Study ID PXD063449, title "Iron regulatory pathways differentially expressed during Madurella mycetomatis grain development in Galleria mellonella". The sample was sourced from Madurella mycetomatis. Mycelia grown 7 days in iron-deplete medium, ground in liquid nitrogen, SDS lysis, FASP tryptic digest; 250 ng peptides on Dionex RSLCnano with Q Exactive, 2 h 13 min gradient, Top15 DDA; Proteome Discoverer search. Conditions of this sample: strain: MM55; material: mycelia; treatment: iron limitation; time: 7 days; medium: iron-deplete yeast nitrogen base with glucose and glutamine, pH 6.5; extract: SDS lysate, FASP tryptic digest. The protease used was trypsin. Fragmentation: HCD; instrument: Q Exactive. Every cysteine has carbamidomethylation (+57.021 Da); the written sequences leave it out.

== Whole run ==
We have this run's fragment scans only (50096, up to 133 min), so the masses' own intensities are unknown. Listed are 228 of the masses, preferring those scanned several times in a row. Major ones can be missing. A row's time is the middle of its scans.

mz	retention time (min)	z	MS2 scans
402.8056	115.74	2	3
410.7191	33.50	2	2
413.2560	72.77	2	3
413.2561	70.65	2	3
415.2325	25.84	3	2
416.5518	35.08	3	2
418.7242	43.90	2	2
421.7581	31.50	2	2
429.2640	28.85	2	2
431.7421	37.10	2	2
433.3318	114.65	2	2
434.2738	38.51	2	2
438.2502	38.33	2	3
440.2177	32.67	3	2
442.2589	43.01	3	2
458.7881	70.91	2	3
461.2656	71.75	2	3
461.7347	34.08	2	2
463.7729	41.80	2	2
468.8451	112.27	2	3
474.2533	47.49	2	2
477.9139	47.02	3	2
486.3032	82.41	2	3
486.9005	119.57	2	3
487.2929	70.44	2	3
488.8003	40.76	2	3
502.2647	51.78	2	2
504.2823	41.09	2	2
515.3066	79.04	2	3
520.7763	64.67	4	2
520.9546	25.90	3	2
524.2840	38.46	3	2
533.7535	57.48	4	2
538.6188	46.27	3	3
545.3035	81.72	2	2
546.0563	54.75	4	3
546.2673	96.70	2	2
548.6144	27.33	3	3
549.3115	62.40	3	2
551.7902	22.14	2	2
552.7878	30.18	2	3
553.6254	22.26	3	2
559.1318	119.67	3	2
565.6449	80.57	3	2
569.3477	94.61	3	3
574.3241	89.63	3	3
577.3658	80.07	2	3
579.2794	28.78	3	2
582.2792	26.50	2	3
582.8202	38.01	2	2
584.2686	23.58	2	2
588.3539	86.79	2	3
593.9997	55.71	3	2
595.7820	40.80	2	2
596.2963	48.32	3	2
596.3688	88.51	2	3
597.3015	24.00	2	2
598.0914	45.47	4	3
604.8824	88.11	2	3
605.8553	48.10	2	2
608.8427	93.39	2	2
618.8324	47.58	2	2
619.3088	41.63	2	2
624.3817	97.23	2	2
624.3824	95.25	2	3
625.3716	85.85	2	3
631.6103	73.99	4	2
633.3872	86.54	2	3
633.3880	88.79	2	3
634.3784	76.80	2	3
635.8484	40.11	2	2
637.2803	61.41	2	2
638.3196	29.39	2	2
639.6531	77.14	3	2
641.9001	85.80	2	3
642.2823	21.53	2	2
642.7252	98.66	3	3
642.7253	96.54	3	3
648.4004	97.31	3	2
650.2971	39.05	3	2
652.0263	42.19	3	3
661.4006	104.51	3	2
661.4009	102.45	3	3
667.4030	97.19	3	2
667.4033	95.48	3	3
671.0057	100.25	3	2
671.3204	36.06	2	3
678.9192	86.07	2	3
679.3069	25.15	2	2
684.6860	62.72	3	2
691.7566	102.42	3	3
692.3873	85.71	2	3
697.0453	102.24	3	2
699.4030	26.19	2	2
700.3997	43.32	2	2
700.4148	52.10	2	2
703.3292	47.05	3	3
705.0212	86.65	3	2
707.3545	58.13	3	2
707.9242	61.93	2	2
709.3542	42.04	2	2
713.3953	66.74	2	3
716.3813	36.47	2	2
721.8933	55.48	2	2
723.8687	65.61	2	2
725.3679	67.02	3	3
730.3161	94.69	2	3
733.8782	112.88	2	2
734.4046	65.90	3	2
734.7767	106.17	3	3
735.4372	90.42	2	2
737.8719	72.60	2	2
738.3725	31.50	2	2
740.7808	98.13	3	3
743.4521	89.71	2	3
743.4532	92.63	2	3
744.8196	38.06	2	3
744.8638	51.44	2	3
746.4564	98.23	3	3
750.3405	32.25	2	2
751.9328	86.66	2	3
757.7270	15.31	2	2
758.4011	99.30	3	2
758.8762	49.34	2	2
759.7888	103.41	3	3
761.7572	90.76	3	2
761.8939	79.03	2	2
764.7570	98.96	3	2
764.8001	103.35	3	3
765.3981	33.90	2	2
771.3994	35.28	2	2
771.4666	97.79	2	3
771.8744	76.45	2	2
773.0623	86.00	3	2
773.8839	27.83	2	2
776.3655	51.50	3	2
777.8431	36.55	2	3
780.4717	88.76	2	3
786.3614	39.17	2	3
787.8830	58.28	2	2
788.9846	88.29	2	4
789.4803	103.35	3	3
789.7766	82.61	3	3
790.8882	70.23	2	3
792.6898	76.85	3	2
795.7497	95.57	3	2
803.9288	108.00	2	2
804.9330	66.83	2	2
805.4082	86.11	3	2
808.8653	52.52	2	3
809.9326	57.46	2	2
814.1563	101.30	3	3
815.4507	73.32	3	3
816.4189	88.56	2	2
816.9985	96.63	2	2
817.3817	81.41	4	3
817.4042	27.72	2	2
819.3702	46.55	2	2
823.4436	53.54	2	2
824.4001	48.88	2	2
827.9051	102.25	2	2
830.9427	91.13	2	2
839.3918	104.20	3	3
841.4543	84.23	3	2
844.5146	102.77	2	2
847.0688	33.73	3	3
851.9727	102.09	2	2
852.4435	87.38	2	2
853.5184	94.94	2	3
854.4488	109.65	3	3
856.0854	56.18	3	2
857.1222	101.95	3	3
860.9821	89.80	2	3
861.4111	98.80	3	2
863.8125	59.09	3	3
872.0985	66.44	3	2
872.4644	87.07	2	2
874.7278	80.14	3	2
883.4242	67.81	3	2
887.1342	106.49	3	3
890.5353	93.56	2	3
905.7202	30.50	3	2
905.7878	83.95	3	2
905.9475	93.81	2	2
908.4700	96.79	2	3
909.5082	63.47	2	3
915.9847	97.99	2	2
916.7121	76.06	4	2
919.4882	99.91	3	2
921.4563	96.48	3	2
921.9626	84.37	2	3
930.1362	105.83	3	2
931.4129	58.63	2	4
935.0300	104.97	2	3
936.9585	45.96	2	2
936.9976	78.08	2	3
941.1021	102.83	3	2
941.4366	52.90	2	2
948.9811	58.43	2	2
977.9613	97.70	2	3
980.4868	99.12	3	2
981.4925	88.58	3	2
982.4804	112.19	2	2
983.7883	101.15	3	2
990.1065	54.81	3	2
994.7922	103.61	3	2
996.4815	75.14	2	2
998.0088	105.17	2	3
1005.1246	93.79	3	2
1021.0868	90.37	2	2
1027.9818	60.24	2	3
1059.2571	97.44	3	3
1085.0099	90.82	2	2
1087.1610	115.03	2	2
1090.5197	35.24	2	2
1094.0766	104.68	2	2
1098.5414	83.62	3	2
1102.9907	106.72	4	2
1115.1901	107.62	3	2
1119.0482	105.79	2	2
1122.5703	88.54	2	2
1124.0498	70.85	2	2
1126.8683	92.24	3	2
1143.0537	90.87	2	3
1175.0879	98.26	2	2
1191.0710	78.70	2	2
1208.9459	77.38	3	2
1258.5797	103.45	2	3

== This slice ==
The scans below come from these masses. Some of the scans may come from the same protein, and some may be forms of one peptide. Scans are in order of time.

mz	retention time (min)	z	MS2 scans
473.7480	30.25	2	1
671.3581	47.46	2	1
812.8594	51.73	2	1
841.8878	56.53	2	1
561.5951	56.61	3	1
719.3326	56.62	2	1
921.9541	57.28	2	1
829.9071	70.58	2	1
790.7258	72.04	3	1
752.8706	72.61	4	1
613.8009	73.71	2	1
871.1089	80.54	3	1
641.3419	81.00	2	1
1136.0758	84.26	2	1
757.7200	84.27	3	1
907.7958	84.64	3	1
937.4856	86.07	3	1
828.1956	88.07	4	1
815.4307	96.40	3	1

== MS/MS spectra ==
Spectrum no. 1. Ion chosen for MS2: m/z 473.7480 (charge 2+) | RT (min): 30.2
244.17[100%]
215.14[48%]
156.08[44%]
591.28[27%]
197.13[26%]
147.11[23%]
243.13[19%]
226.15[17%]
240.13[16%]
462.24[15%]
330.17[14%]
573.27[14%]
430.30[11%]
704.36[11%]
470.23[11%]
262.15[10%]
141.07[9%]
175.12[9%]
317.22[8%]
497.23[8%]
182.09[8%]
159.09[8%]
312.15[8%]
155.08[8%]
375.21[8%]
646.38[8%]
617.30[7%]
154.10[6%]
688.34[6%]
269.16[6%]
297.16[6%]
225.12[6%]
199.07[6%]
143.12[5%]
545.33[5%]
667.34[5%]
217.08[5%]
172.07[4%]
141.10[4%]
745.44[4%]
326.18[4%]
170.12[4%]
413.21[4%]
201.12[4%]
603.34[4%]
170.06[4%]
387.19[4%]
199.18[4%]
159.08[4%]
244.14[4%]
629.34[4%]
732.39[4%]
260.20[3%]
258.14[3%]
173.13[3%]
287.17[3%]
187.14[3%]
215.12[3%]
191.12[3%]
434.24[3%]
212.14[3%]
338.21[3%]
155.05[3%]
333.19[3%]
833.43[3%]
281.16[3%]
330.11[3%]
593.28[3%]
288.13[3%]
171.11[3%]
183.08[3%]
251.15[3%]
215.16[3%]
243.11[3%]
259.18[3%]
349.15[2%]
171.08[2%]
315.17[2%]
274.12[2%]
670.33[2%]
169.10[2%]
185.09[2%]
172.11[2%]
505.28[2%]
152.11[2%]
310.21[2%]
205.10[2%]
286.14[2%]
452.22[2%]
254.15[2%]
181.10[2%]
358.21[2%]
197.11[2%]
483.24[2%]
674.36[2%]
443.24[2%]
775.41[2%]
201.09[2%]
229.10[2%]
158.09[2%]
Assigned peaks:
ion	m/z
y2	244.17
a2	215.14
y5	591.28
y1	147.11
b2	243.13
y2-H2O	226.15
y4	462.24
internal-IES	330.17
y5-H2O	573.27
y6	704.36
internal-IES-H2O	312.15
y3	375.21
b2-H2O	225.12
b3-H2O	338.21
Candidate: ELIESMPK (confidence 95%)
Further peaks fit a co-eluting peptide: QAVTDLGLK (2+), giving y2 260.20, y3 317.22, y4 430.30, y5 545.33, y6 646.38, y7 745.44

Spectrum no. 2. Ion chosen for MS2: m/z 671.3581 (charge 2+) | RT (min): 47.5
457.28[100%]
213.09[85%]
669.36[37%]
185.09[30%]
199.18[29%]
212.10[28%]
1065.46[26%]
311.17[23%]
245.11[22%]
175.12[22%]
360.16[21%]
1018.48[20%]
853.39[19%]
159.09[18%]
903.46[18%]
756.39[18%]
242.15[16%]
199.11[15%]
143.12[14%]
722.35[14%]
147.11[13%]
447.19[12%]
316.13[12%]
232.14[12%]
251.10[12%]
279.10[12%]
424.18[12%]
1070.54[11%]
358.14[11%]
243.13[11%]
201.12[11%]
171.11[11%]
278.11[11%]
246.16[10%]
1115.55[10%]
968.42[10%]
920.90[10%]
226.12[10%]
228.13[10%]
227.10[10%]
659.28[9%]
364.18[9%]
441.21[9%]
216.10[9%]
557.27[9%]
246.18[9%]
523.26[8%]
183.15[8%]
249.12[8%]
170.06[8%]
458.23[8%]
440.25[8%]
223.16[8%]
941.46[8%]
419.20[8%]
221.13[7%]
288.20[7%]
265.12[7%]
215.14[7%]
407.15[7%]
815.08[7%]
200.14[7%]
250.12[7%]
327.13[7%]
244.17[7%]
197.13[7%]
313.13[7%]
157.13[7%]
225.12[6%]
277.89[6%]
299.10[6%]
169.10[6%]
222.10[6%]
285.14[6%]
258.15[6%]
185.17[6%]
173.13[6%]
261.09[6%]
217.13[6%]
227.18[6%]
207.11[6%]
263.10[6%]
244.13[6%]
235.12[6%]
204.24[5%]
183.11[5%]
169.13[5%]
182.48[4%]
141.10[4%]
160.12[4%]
Assigned peaks:
ion	m/z
y4	457.28
y6	669.36
a2	199.18
internal-PNV	311.17
internal-PDF	360.16
y9	1018.48
y8	903.46
y7	756.39
y1	147.11
internal-PDFS	447.19
internal-PDPN	424.18
y10	1115.55
y2	246.18
y4-NH3	440.25
b2	227.18
Candidate: IIPDFSPDPNVK (confidence 99%)

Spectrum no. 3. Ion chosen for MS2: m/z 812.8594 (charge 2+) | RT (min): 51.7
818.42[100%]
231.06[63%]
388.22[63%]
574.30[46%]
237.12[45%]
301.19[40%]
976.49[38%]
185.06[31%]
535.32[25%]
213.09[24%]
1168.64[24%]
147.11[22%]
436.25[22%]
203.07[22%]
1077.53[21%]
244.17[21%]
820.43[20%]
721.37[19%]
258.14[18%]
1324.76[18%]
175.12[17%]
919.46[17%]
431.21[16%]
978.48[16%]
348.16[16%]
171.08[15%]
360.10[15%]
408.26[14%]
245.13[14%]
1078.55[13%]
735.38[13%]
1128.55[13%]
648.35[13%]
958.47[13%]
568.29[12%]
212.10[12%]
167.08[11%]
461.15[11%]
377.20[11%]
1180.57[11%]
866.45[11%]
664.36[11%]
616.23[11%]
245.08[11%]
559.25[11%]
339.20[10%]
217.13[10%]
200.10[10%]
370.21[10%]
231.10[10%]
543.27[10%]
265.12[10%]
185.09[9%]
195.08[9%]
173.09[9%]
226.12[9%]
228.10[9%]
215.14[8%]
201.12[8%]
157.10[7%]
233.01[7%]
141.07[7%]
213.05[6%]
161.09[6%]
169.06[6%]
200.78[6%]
Assigned peaks:
ion	m/z
y7	818.42
b2	231.06
y4	388.22
y5	574.30
y3	301.19
y9	976.49
internal-ET-H2O	213.09
y1	147.11
a2	203.07
y10	1077.53
y2	244.17
y6	721.37
y8	919.46
internal-PFW	431.21
b3	360.10
internal-PF	245.13
y9-H2O	958.47
b4	461.15
internal-DE	245.08
internal-PF-CO	217.13
y4-H2O	370.21
internal-ET	231.10
b2-H2O	213.05
Candidate: DDETSTGTPFWSGPK (confidence 99%)

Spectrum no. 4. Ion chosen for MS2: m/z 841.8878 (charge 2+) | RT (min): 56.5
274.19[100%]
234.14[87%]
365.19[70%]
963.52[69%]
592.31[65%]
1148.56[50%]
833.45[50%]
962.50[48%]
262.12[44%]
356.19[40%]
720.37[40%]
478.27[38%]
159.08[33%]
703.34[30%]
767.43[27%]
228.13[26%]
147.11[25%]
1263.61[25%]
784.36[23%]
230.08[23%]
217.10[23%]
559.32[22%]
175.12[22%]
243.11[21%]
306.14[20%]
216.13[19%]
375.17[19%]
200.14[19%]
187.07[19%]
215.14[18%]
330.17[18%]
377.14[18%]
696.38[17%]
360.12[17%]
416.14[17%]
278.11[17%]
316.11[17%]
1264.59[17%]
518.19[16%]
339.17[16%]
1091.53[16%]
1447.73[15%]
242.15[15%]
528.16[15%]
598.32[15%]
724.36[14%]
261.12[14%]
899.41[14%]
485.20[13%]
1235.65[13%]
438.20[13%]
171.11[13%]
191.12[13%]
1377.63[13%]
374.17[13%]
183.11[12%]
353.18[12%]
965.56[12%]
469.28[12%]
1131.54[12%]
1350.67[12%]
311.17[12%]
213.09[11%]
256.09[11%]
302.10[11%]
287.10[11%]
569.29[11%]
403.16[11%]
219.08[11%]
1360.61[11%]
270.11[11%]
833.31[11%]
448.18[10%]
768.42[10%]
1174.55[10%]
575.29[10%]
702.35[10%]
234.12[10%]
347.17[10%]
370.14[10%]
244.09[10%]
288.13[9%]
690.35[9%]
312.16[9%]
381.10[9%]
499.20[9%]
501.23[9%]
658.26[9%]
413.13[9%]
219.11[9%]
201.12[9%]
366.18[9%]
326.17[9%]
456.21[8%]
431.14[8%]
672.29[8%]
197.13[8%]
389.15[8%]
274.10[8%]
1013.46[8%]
Assigned peaks:
ion	m/z
y2	234.14
y3	365.19
y5	592.31
y10	1148.56
y7	833.45
y8	962.50
internal-LQN	356.19
y6	720.37
y4	478.27
b2	159.08
y6-NH3	703.34
y1	147.11
b3	306.14
y2-H2O	216.13
internal-FND	377.14
internal-NDGE	416.14
internal-GEE	316.11
b5-NH3	518.19
y9	1091.53
y12	1377.63
internal-LQNL	469.28
y10-NH3	1131.54
internal-DGE	302.10
internal-NDG	287.10
b4-NH3	403.16
y12-NH3	1360.61
internal-AFND	448.18
y5-NH3	575.29
y6-H2O	702.35
y3-H2O	347.17
b3-H2O	288.13
internal-DGEE	431.14
Candidate: SAFNDGEELQNLMSK (confidence 99%)

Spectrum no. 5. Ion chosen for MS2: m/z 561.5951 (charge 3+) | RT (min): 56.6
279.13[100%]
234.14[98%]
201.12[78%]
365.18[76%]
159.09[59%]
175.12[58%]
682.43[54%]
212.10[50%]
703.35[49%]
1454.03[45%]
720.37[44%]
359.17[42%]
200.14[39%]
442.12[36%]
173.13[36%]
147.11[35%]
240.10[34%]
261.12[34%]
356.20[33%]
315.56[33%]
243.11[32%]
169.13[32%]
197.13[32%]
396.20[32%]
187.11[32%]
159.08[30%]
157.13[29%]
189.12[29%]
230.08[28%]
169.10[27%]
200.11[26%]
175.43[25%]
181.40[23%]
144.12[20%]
The same neutral mass as scan 4, in a different charge state and at about the same time. The peaks in common include scan 4's b2, y1, y2, y3 and y6.
Assigned peaks:
ion	m/z
y2	234.14
y3	365.18
y6	720.37
internal-NLM	359.17
y1	147.11
internal-LQN	356.20
b2	159.08
Candidate: SAFNDGEELQNLMSK (confidence 90%)

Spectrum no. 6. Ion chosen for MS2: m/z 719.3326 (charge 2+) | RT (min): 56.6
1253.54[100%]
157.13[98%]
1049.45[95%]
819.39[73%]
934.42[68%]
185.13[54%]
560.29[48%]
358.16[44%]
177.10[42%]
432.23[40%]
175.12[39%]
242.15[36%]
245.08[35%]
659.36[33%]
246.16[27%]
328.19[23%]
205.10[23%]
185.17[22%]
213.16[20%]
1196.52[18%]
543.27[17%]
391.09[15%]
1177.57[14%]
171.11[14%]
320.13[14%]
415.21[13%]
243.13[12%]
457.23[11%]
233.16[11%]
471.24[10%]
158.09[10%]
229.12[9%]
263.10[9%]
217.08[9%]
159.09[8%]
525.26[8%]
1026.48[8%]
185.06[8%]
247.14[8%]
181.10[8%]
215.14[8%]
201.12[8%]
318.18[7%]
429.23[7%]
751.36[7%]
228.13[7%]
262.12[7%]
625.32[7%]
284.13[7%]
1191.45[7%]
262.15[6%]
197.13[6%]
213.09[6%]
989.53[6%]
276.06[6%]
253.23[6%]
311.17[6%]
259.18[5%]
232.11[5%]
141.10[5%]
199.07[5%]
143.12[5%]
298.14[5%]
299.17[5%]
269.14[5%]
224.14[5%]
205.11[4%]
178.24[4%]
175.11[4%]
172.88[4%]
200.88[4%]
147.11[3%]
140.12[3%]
Assigned peaks:
ion	m/z
y10	1253.54
a2	157.13
y8	1049.45
y6	819.39
y7	934.42
b2	185.13
y4	560.29
internal-GF-CO	177.10
y3	432.23
y1	175.12
b3	242.15
y5	659.36
y2	246.16
internal-GF	205.10
y9	1196.52
y4-NH3	543.27
internal-DDC	391.09
internal-LG	171.11
internal-GFD	320.13
y3-NH3	415.21
y1-NH3	158.09
internal-FD	263.10
W immonium	159.09
internal-LGF	318.18
internal-VQ	228.13
internal-DC	276.06
internal-LG-CO	143.12
b3-H2O	224.14
Candidate: ALGFDDCVQWAR (confidence 99%)

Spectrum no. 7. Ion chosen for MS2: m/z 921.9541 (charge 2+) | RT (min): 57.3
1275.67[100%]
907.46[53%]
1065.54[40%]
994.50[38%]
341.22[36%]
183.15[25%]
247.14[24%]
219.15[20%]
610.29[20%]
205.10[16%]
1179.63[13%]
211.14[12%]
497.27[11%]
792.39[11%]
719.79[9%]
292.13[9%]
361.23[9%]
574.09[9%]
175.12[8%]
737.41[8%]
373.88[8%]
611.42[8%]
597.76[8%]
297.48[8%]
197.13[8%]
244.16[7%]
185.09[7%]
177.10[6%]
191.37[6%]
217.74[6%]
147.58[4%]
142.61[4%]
Assigned peaks:
ion	m/z
y12	1275.67
y8	907.46
y10	1065.54
y9	994.50
internal-PI-CO	183.15
y5	610.29
b2	205.10
internal-PI	211.14
y7-H2O	792.39
internal-YQ	292.13
y1	175.12
internal-SP	185.09
a2	177.10
Candidate: FGFSEPIASPTVSYQGR (confidence 90%)

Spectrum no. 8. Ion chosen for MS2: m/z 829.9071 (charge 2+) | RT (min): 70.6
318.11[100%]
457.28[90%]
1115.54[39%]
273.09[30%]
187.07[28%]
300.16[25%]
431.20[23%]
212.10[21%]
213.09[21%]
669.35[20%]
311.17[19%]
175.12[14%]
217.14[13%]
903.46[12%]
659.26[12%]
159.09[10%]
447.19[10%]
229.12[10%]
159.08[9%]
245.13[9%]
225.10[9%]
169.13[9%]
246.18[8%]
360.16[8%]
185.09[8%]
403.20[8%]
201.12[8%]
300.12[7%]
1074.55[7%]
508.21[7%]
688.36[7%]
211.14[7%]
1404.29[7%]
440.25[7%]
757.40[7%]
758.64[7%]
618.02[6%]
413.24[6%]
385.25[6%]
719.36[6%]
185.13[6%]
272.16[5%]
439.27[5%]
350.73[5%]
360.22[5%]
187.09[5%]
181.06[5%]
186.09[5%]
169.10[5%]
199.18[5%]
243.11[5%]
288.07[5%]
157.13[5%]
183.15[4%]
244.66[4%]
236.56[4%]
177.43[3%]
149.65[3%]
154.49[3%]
Compared with scan 2, the neutral mass is about 317.10 Da heavier. Recurring here: that scan's y2, y4, y6, y8 and y10.
Assigned peaks:
ion	m/z
b3	318.11
y4	457.28
y10	1115.54
b2	187.07
b4	431.20
internal-PN	212.10
internal-PD	213.09
y6	669.35
internal-PNV	311.17
internal-MI-CO	217.14
y8	903.46
internal-PDFSPD	659.26
internal-PDFS	447.19
a2	159.08
internal-MI	245.13
y2	246.18
internal-PDF	360.16
internal-SP	185.09
a4	403.20
internal-IP	211.14
y4-NH3	440.25
y4-H2O	439.27
internal-IP-CO	183.15
Candidate: DAMIIPDFSPDPNVK (confidence 99%)

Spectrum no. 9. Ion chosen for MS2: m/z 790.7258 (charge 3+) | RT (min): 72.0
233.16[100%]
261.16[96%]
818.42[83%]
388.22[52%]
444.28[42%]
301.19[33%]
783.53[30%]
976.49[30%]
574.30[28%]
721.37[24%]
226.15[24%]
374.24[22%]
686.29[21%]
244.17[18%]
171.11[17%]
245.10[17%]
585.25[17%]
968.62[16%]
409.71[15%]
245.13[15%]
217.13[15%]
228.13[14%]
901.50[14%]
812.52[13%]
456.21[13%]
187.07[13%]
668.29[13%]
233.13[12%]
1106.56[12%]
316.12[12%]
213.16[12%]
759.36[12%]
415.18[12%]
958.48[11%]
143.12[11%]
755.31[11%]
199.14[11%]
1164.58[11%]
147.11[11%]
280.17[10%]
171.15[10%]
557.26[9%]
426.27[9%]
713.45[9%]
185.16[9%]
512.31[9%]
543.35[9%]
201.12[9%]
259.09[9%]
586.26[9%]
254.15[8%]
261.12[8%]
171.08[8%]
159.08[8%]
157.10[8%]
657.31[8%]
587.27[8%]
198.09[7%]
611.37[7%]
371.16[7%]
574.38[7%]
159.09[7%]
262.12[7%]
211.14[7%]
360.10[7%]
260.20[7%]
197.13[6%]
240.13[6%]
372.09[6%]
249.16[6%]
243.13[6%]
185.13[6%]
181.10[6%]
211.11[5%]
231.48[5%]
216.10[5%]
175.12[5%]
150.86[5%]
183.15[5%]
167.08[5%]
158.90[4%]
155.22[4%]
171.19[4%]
Compared with scan 3, the neutral mass is about 745.45 Da heavier. Recurring here: scan 3's y1, y2, y3, y4, y5, y6, y7 and y9.
Assigned peaks:
ion	m/z
a2	233.16
b2	261.16
y7	818.42
y4	388.22
y3	301.19
y9	976.49
y5	574.30
y6	721.37
y2-H2O	226.15
b3	374.24
y2	244.17
internal-PKDDE	585.25
y7++	409.71
internal-FP	245.13
internal-FP-CO	217.13
internal-PKDD	456.21
y9-H2O	958.48
y11	1164.58
y1	147.11
internal-TG	159.08
W immonium	159.09
internal-DDE	360.10
Candidate: LFLFPKDDETSTGTPFWSGPK (confidence 99%)

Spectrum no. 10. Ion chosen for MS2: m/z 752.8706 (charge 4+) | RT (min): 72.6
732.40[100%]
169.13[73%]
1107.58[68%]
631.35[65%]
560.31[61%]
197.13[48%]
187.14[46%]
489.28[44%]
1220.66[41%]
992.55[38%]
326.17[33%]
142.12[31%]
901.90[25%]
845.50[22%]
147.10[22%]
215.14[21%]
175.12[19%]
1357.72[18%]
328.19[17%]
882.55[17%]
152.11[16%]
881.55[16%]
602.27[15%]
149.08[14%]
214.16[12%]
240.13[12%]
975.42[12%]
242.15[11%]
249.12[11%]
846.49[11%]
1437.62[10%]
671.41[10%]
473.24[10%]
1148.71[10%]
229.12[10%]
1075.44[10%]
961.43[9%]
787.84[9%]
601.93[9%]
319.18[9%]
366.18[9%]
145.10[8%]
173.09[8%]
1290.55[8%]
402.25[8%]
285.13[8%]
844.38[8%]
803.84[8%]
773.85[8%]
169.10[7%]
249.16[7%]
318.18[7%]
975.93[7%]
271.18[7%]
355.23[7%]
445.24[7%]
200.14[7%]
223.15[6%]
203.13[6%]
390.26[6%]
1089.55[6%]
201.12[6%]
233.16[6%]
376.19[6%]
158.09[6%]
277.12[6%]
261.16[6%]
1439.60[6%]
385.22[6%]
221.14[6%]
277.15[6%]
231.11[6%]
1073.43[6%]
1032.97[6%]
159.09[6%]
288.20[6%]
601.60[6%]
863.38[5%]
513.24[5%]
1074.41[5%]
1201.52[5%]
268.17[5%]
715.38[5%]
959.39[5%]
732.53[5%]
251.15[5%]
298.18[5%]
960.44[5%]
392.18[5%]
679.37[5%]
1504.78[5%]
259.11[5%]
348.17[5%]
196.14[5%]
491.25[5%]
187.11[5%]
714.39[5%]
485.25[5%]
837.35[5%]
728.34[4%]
Assigned peaks:
ion	m/z
y7	732.40
y10	1107.58
y6	631.35
y5	560.31
b2-H2O	197.13
a2	187.14
y4	489.28
y11	1220.66
y9	992.55
internal-PVE	326.17
b2	215.14
y1	175.12
y12	1357.72
internal-EF-CO	249.12
internal-PVEF	473.24
internal-VE	229.12
internal-HID	366.18
internal-TA-CO	145.10
internal-TA	173.09
y3	402.25
internal-FH	285.13
y2-NH3	271.18
internal-HI-CO	223.15
internal-VE-CO	201.12
internal-FI-CO	233.16
internal-VEF	376.19
y1-NH3	158.09
internal-EF	277.12
internal-FI	261.16
y3-NH3	385.22
y2	288.20
internal-FHID	513.24
internal-HI	251.15
internal-TPV	298.18
y12++	679.37
internal-EF-H2O	259.11
y7-H2O	714.39
Candidate: LTPVEFEKDDDTNFHIDFITAASNLR (confidence 99%)

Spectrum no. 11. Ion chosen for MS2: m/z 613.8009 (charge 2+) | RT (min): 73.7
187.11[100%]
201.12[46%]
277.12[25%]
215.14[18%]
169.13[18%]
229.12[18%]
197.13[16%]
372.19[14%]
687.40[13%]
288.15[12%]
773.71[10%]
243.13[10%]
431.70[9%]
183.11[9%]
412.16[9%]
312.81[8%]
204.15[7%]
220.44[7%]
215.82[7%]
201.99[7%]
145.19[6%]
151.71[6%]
Assigned peaks:
ion	m/z
y2	187.11
internal-VT	201.12
internal-FE	277.12
a2	215.14
b3-H2O	372.19
y3	288.15
b2	243.13
internal-VT-H2O	183.11
Candidate: ELFESSFVTPA (confidence 75%)

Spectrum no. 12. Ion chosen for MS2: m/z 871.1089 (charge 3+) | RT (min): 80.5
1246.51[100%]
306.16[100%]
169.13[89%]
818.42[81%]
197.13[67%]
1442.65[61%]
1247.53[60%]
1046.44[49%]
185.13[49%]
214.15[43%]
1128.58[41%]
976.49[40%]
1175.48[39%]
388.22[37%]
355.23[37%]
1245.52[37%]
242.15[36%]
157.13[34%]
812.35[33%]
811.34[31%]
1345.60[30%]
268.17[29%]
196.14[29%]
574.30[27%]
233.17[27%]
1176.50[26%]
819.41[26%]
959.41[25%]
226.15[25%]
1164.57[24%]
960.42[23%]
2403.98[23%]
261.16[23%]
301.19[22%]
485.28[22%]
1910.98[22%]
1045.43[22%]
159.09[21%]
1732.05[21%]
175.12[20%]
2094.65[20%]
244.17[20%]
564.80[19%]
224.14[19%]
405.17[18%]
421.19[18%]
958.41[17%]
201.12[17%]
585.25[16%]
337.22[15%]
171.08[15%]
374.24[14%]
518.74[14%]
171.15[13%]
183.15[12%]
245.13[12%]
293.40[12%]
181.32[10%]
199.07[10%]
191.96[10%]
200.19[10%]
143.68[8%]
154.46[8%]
Relative to scan 9, the neutral mass is about 241.15 Da heavier. The peaks in common include that scan's y2, y3, y4, y5, y7, y9 and y11.
Assigned peaks:
ion	m/z
y7	818.42
a2	214.15
y9	976.49
y4	388.22
b3	355.23
b2	242.15
y5	574.30
y2-H2O	226.15
y11	1164.57
y3	301.19
W immonium	159.09
y2	244.17
b2-H2O	224.14
internal-FWS	421.19
internal-PKDDE	585.25
b3-H2O	337.22
internal-LLF	374.24
Candidate: QLLFLFPKDDETSTGTPFWSGPK (confidence 90%)

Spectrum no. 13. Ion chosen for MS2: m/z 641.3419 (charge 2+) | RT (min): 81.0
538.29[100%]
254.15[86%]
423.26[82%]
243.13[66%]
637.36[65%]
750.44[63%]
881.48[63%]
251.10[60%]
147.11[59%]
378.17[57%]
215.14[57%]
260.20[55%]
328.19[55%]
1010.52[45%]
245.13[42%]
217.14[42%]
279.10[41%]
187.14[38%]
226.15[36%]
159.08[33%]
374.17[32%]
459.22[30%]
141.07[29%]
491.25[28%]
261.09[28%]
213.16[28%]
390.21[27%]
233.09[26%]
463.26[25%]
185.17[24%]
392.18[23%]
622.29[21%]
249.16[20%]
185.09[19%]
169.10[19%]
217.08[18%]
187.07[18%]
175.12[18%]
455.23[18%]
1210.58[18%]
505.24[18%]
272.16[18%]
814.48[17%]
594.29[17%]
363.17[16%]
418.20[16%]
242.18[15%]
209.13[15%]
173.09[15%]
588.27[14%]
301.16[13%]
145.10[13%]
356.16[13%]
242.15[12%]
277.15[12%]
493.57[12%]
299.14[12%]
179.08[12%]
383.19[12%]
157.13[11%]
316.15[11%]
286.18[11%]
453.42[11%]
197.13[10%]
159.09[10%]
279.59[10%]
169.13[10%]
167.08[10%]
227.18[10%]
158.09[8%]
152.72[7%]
Assigned peaks:
ion	m/z
y4	538.29
b3-H2O	254.15
y3	423.26
y5	637.36
y6	750.44
y7	881.48
y1	147.11
internal-VDY	378.17
y2	260.20
internal-LVD	328.19
y8	1010.52
b2	159.08
internal-LEM	374.17
b2-H2O	141.07
internal-LVDY	491.25
b3	272.16
y2-H2O	242.18
internal-LEM-H2O	356.16
b4-H2O	383.19
Candidate: GTLEMLVDYLK (confidence 99%)

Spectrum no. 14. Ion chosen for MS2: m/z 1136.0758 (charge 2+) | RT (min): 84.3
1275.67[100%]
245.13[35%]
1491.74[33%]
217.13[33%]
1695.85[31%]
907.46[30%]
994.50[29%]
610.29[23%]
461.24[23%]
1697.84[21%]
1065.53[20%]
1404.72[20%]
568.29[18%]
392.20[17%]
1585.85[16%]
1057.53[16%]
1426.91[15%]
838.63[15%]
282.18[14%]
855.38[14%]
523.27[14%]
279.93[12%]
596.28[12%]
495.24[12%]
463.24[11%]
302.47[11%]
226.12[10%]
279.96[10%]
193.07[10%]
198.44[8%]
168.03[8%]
Relative to scan 7, the neutral mass is about 428.24 Da heavier. Recurring here: that scan's y5, y8, y9, y10 and y12.
Assigned peaks:
ion	m/z
y12	1275.67
internal-PF	245.13
y14	1491.74
internal-PF-CO	217.13
y16	1695.85
y8	907.46
y9	994.50
y5	610.29
y10	1065.53
y13	1404.72
internal-PFF	392.20
b3	282.18
y4	523.27
internal-PFFGF	596.28
Candidate: ALPFFGFSEPIASPTVSYQGR (confidence 99%)

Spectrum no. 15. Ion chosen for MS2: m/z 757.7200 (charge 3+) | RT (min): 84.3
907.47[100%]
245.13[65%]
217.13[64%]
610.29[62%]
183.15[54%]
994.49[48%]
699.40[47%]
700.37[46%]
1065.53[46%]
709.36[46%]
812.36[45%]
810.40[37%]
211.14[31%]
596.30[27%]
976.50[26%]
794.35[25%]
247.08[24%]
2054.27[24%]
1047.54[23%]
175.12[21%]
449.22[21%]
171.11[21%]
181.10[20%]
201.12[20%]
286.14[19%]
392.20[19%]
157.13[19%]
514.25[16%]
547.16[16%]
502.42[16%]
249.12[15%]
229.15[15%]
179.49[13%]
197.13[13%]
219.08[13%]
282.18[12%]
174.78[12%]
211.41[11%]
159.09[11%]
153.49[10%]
Same neutral mass as scan 14, in a different charge state and at about the same time. Shared peaks include that scan's b3, y5, y8, y9 and y10.
Assigned peaks:
ion	m/z
y8	907.47
y5	610.29
y9	994.49
y10	1065.53
y6	709.36
y7	810.40
y9-H2O	976.50
y10-H2O	1047.54
y1	175.12
internal-PFFG	449.22
internal-SPT	286.14
internal-PFF	392.20
a2	157.13
b3	282.18
Candidate: ALPFFGFSEPIASPTVSYQGR (confidence 90%)

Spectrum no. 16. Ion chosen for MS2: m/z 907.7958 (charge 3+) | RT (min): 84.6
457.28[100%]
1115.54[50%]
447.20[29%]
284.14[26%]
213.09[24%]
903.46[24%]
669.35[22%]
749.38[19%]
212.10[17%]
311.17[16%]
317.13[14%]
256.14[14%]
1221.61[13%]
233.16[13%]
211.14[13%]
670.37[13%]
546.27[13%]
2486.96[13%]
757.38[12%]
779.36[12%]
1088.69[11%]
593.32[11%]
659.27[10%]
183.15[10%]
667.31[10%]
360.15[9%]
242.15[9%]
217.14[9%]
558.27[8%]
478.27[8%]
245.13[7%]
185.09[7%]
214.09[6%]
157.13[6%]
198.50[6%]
Assigned peaks:
ion	m/z
y4	457.28
y10	1115.54
y8	903.46
y6	669.35
b6	749.38
internal-PNV	311.17
internal-PDFSPD	659.27
internal-PDF	360.15
y10++	558.27
Candidate: TKQDYIQALDAMIIPDFSPDPNVK at M+2 (confidence 60%)

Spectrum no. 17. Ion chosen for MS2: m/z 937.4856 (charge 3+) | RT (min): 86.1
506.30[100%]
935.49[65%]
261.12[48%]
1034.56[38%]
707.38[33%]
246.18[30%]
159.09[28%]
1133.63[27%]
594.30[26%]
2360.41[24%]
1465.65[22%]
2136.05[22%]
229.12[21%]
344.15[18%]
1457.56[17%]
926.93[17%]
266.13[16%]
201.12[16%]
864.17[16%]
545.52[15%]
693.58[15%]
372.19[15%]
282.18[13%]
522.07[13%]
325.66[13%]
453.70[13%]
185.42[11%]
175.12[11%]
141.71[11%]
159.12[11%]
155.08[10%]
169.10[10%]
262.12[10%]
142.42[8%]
Assigned peaks:
ion	m/z
y4	506.30
b8	935.49
internal-PY	261.12
b9	1034.56
b6	707.38
y2	246.18
b10	1133.63
b5	594.30
internal-LD	229.12
internal-VED	344.15
b2	266.13
internal-VT	201.12
Candidate: HQTQVLLDVVVEDVTGEDVEVPYVK (confidence 90%)

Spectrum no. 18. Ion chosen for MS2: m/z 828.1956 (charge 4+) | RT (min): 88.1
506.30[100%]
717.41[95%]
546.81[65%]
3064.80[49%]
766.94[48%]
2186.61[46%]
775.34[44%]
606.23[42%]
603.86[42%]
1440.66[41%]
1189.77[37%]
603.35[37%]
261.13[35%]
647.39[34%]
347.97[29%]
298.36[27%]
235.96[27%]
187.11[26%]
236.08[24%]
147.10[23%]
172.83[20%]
Assigned peaks:
ion	m/z
y4	506.30
b13++	717.41
b10++	546.81
b14++	766.94
b11++	603.35
Candidate: KSVLAHQTQVLLDVVVEDVTGEDVEVPYVK at M+1 (confidence 60%)

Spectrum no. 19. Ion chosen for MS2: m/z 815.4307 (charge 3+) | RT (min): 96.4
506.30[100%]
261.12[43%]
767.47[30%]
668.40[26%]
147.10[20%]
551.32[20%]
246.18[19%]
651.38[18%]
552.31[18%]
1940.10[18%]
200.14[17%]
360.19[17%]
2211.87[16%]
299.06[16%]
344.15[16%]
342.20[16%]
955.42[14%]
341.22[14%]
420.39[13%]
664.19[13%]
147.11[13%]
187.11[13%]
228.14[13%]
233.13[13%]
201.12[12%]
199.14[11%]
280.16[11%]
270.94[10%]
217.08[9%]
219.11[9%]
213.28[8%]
Against scan 17, this peptide measures about 366.16 Da lighter. The peaks in common include scan 17's y2 and y4. Moved by the same mass: that scan's b5 to 228.14 (b2 here), b6 to 341.22 (b3 here), b9 to 668.40 (b6 here), b10 to 767.47 (b7 here).
Assigned peaks:
ion	m/z
y4	506.30
internal-PY	261.12
b7	767.47
b6	668.40
b5-H2O	551.32
y2	246.18
a2	200.14
internal-VPY	360.19
internal-VED	344.15
b3	341.22
y1	147.11
b2	228.14
internal-PY-CO	233.13
internal-VT	201.12
internal-VV	199.14
Candidate: QVLLDVVVEDVTGEDVEVPYVK (confidence 90%)

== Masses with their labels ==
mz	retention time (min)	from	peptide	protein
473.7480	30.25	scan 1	ELIESMPK	Ubiquitin-activating enzyme E1 1 (A0A175W5A8)
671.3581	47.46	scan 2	IIPDFSPDPNVK	Ubiquitin-activating enzyme E1 1 (A0A175W5A8)
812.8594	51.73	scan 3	DDETSTGTPFWSGPK	Ubiquitin-activating enzyme E1 1 (A0A175W5A8)
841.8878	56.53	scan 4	SAFNDGEELQNLMSK	Ubiquitin-activating enzyme E1 1 (A0A175W5A8)
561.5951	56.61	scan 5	SAFNDGEELQNLMSK	Ubiquitin-activating enzyme E1 1 (A0A175W5A8)
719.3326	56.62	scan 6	ALGFDDCVQWAR	Ubiquitin-activating enzyme E1 1 (A0A175W5A8)
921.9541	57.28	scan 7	FGFSEPIASPTVSYQGR	Ubiquitin-activating enzyme E1 1 (A0A175W5A8)
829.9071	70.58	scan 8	DAMIIPDFSPDPNVK	Ubiquitin-activating enzyme E1 1 (A0A175W5A8)
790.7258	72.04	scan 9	LFLFPKDDETSTGTPFWSGPK	Ubiquitin-activating enzyme E1 1 (A0A175W5A8)
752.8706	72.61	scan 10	LTPVEFEKDDDTNFHIDFITAASNLR	Ubiquitin-activating enzyme E1 1 (A0A175W5A8)
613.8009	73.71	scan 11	ELFESSFVTPA (uncertain)	Ubiquitin-activating enzyme E1 1 (A0A175W5A8), if the peptide is right
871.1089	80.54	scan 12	QLLFLFPKDDETSTGTPFWSGPK	Ubiquitin-activating enzyme E1 1 (A0A175W5A8)
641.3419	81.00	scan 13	GTLEMLVDYLK	Ubiquitin-activating enzyme E1 1 (A0A175W5A8)
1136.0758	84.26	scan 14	ALPFFGFSEPIASPTVSYQGR	Ubiquitin-activating enzyme E1 1 (A0A175W5A8)
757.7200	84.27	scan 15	ALPFFGFSEPIASPTVSYQGR	Ubiquitin-activating enzyme E1 1 (A0A175W5A8)
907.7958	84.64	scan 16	TKQDYIQALDAMIIPDFSPDPNVK at M+2 (uncertain)	Ubiquitin-activating enzyme E1 1 (A0A175W5A8), if the peptide is right
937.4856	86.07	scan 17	HQTQVLLDVVVEDVTGEDVEVPYVK	Ubiquitin-activating enzyme E1 1 (A0A175W5A8)
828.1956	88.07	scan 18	KSVLAHQTQVLLDVVVEDVTGEDVEVPYVK at M+1 (uncertain)	Ubiquitin-activating enzyme E1 1 (A0A175W5A8), if the peptide is right
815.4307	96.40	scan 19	QVLLDVVVEDVTGEDVEVPYVK	Ubiquitin-activating enzyme E1 1 (A0A175W5A8)

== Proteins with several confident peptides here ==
- Scans 1, 2, 3, 4, 5, 6, 7, 8, 9, 10, 12, 13, 14, 15, 17 and 19: 14 peptides of Ubiquitin-activating enzyme E1 1 (MMYC01_204846, A0A175W5A8). These scans cover residues 662-672, 676-687, 700-722, 769-783, 798-812, 824-849, 910-930, 995-1002 and 1008-1032 of its 1070 residues. Scans 11, 16 and 18 may belong here too.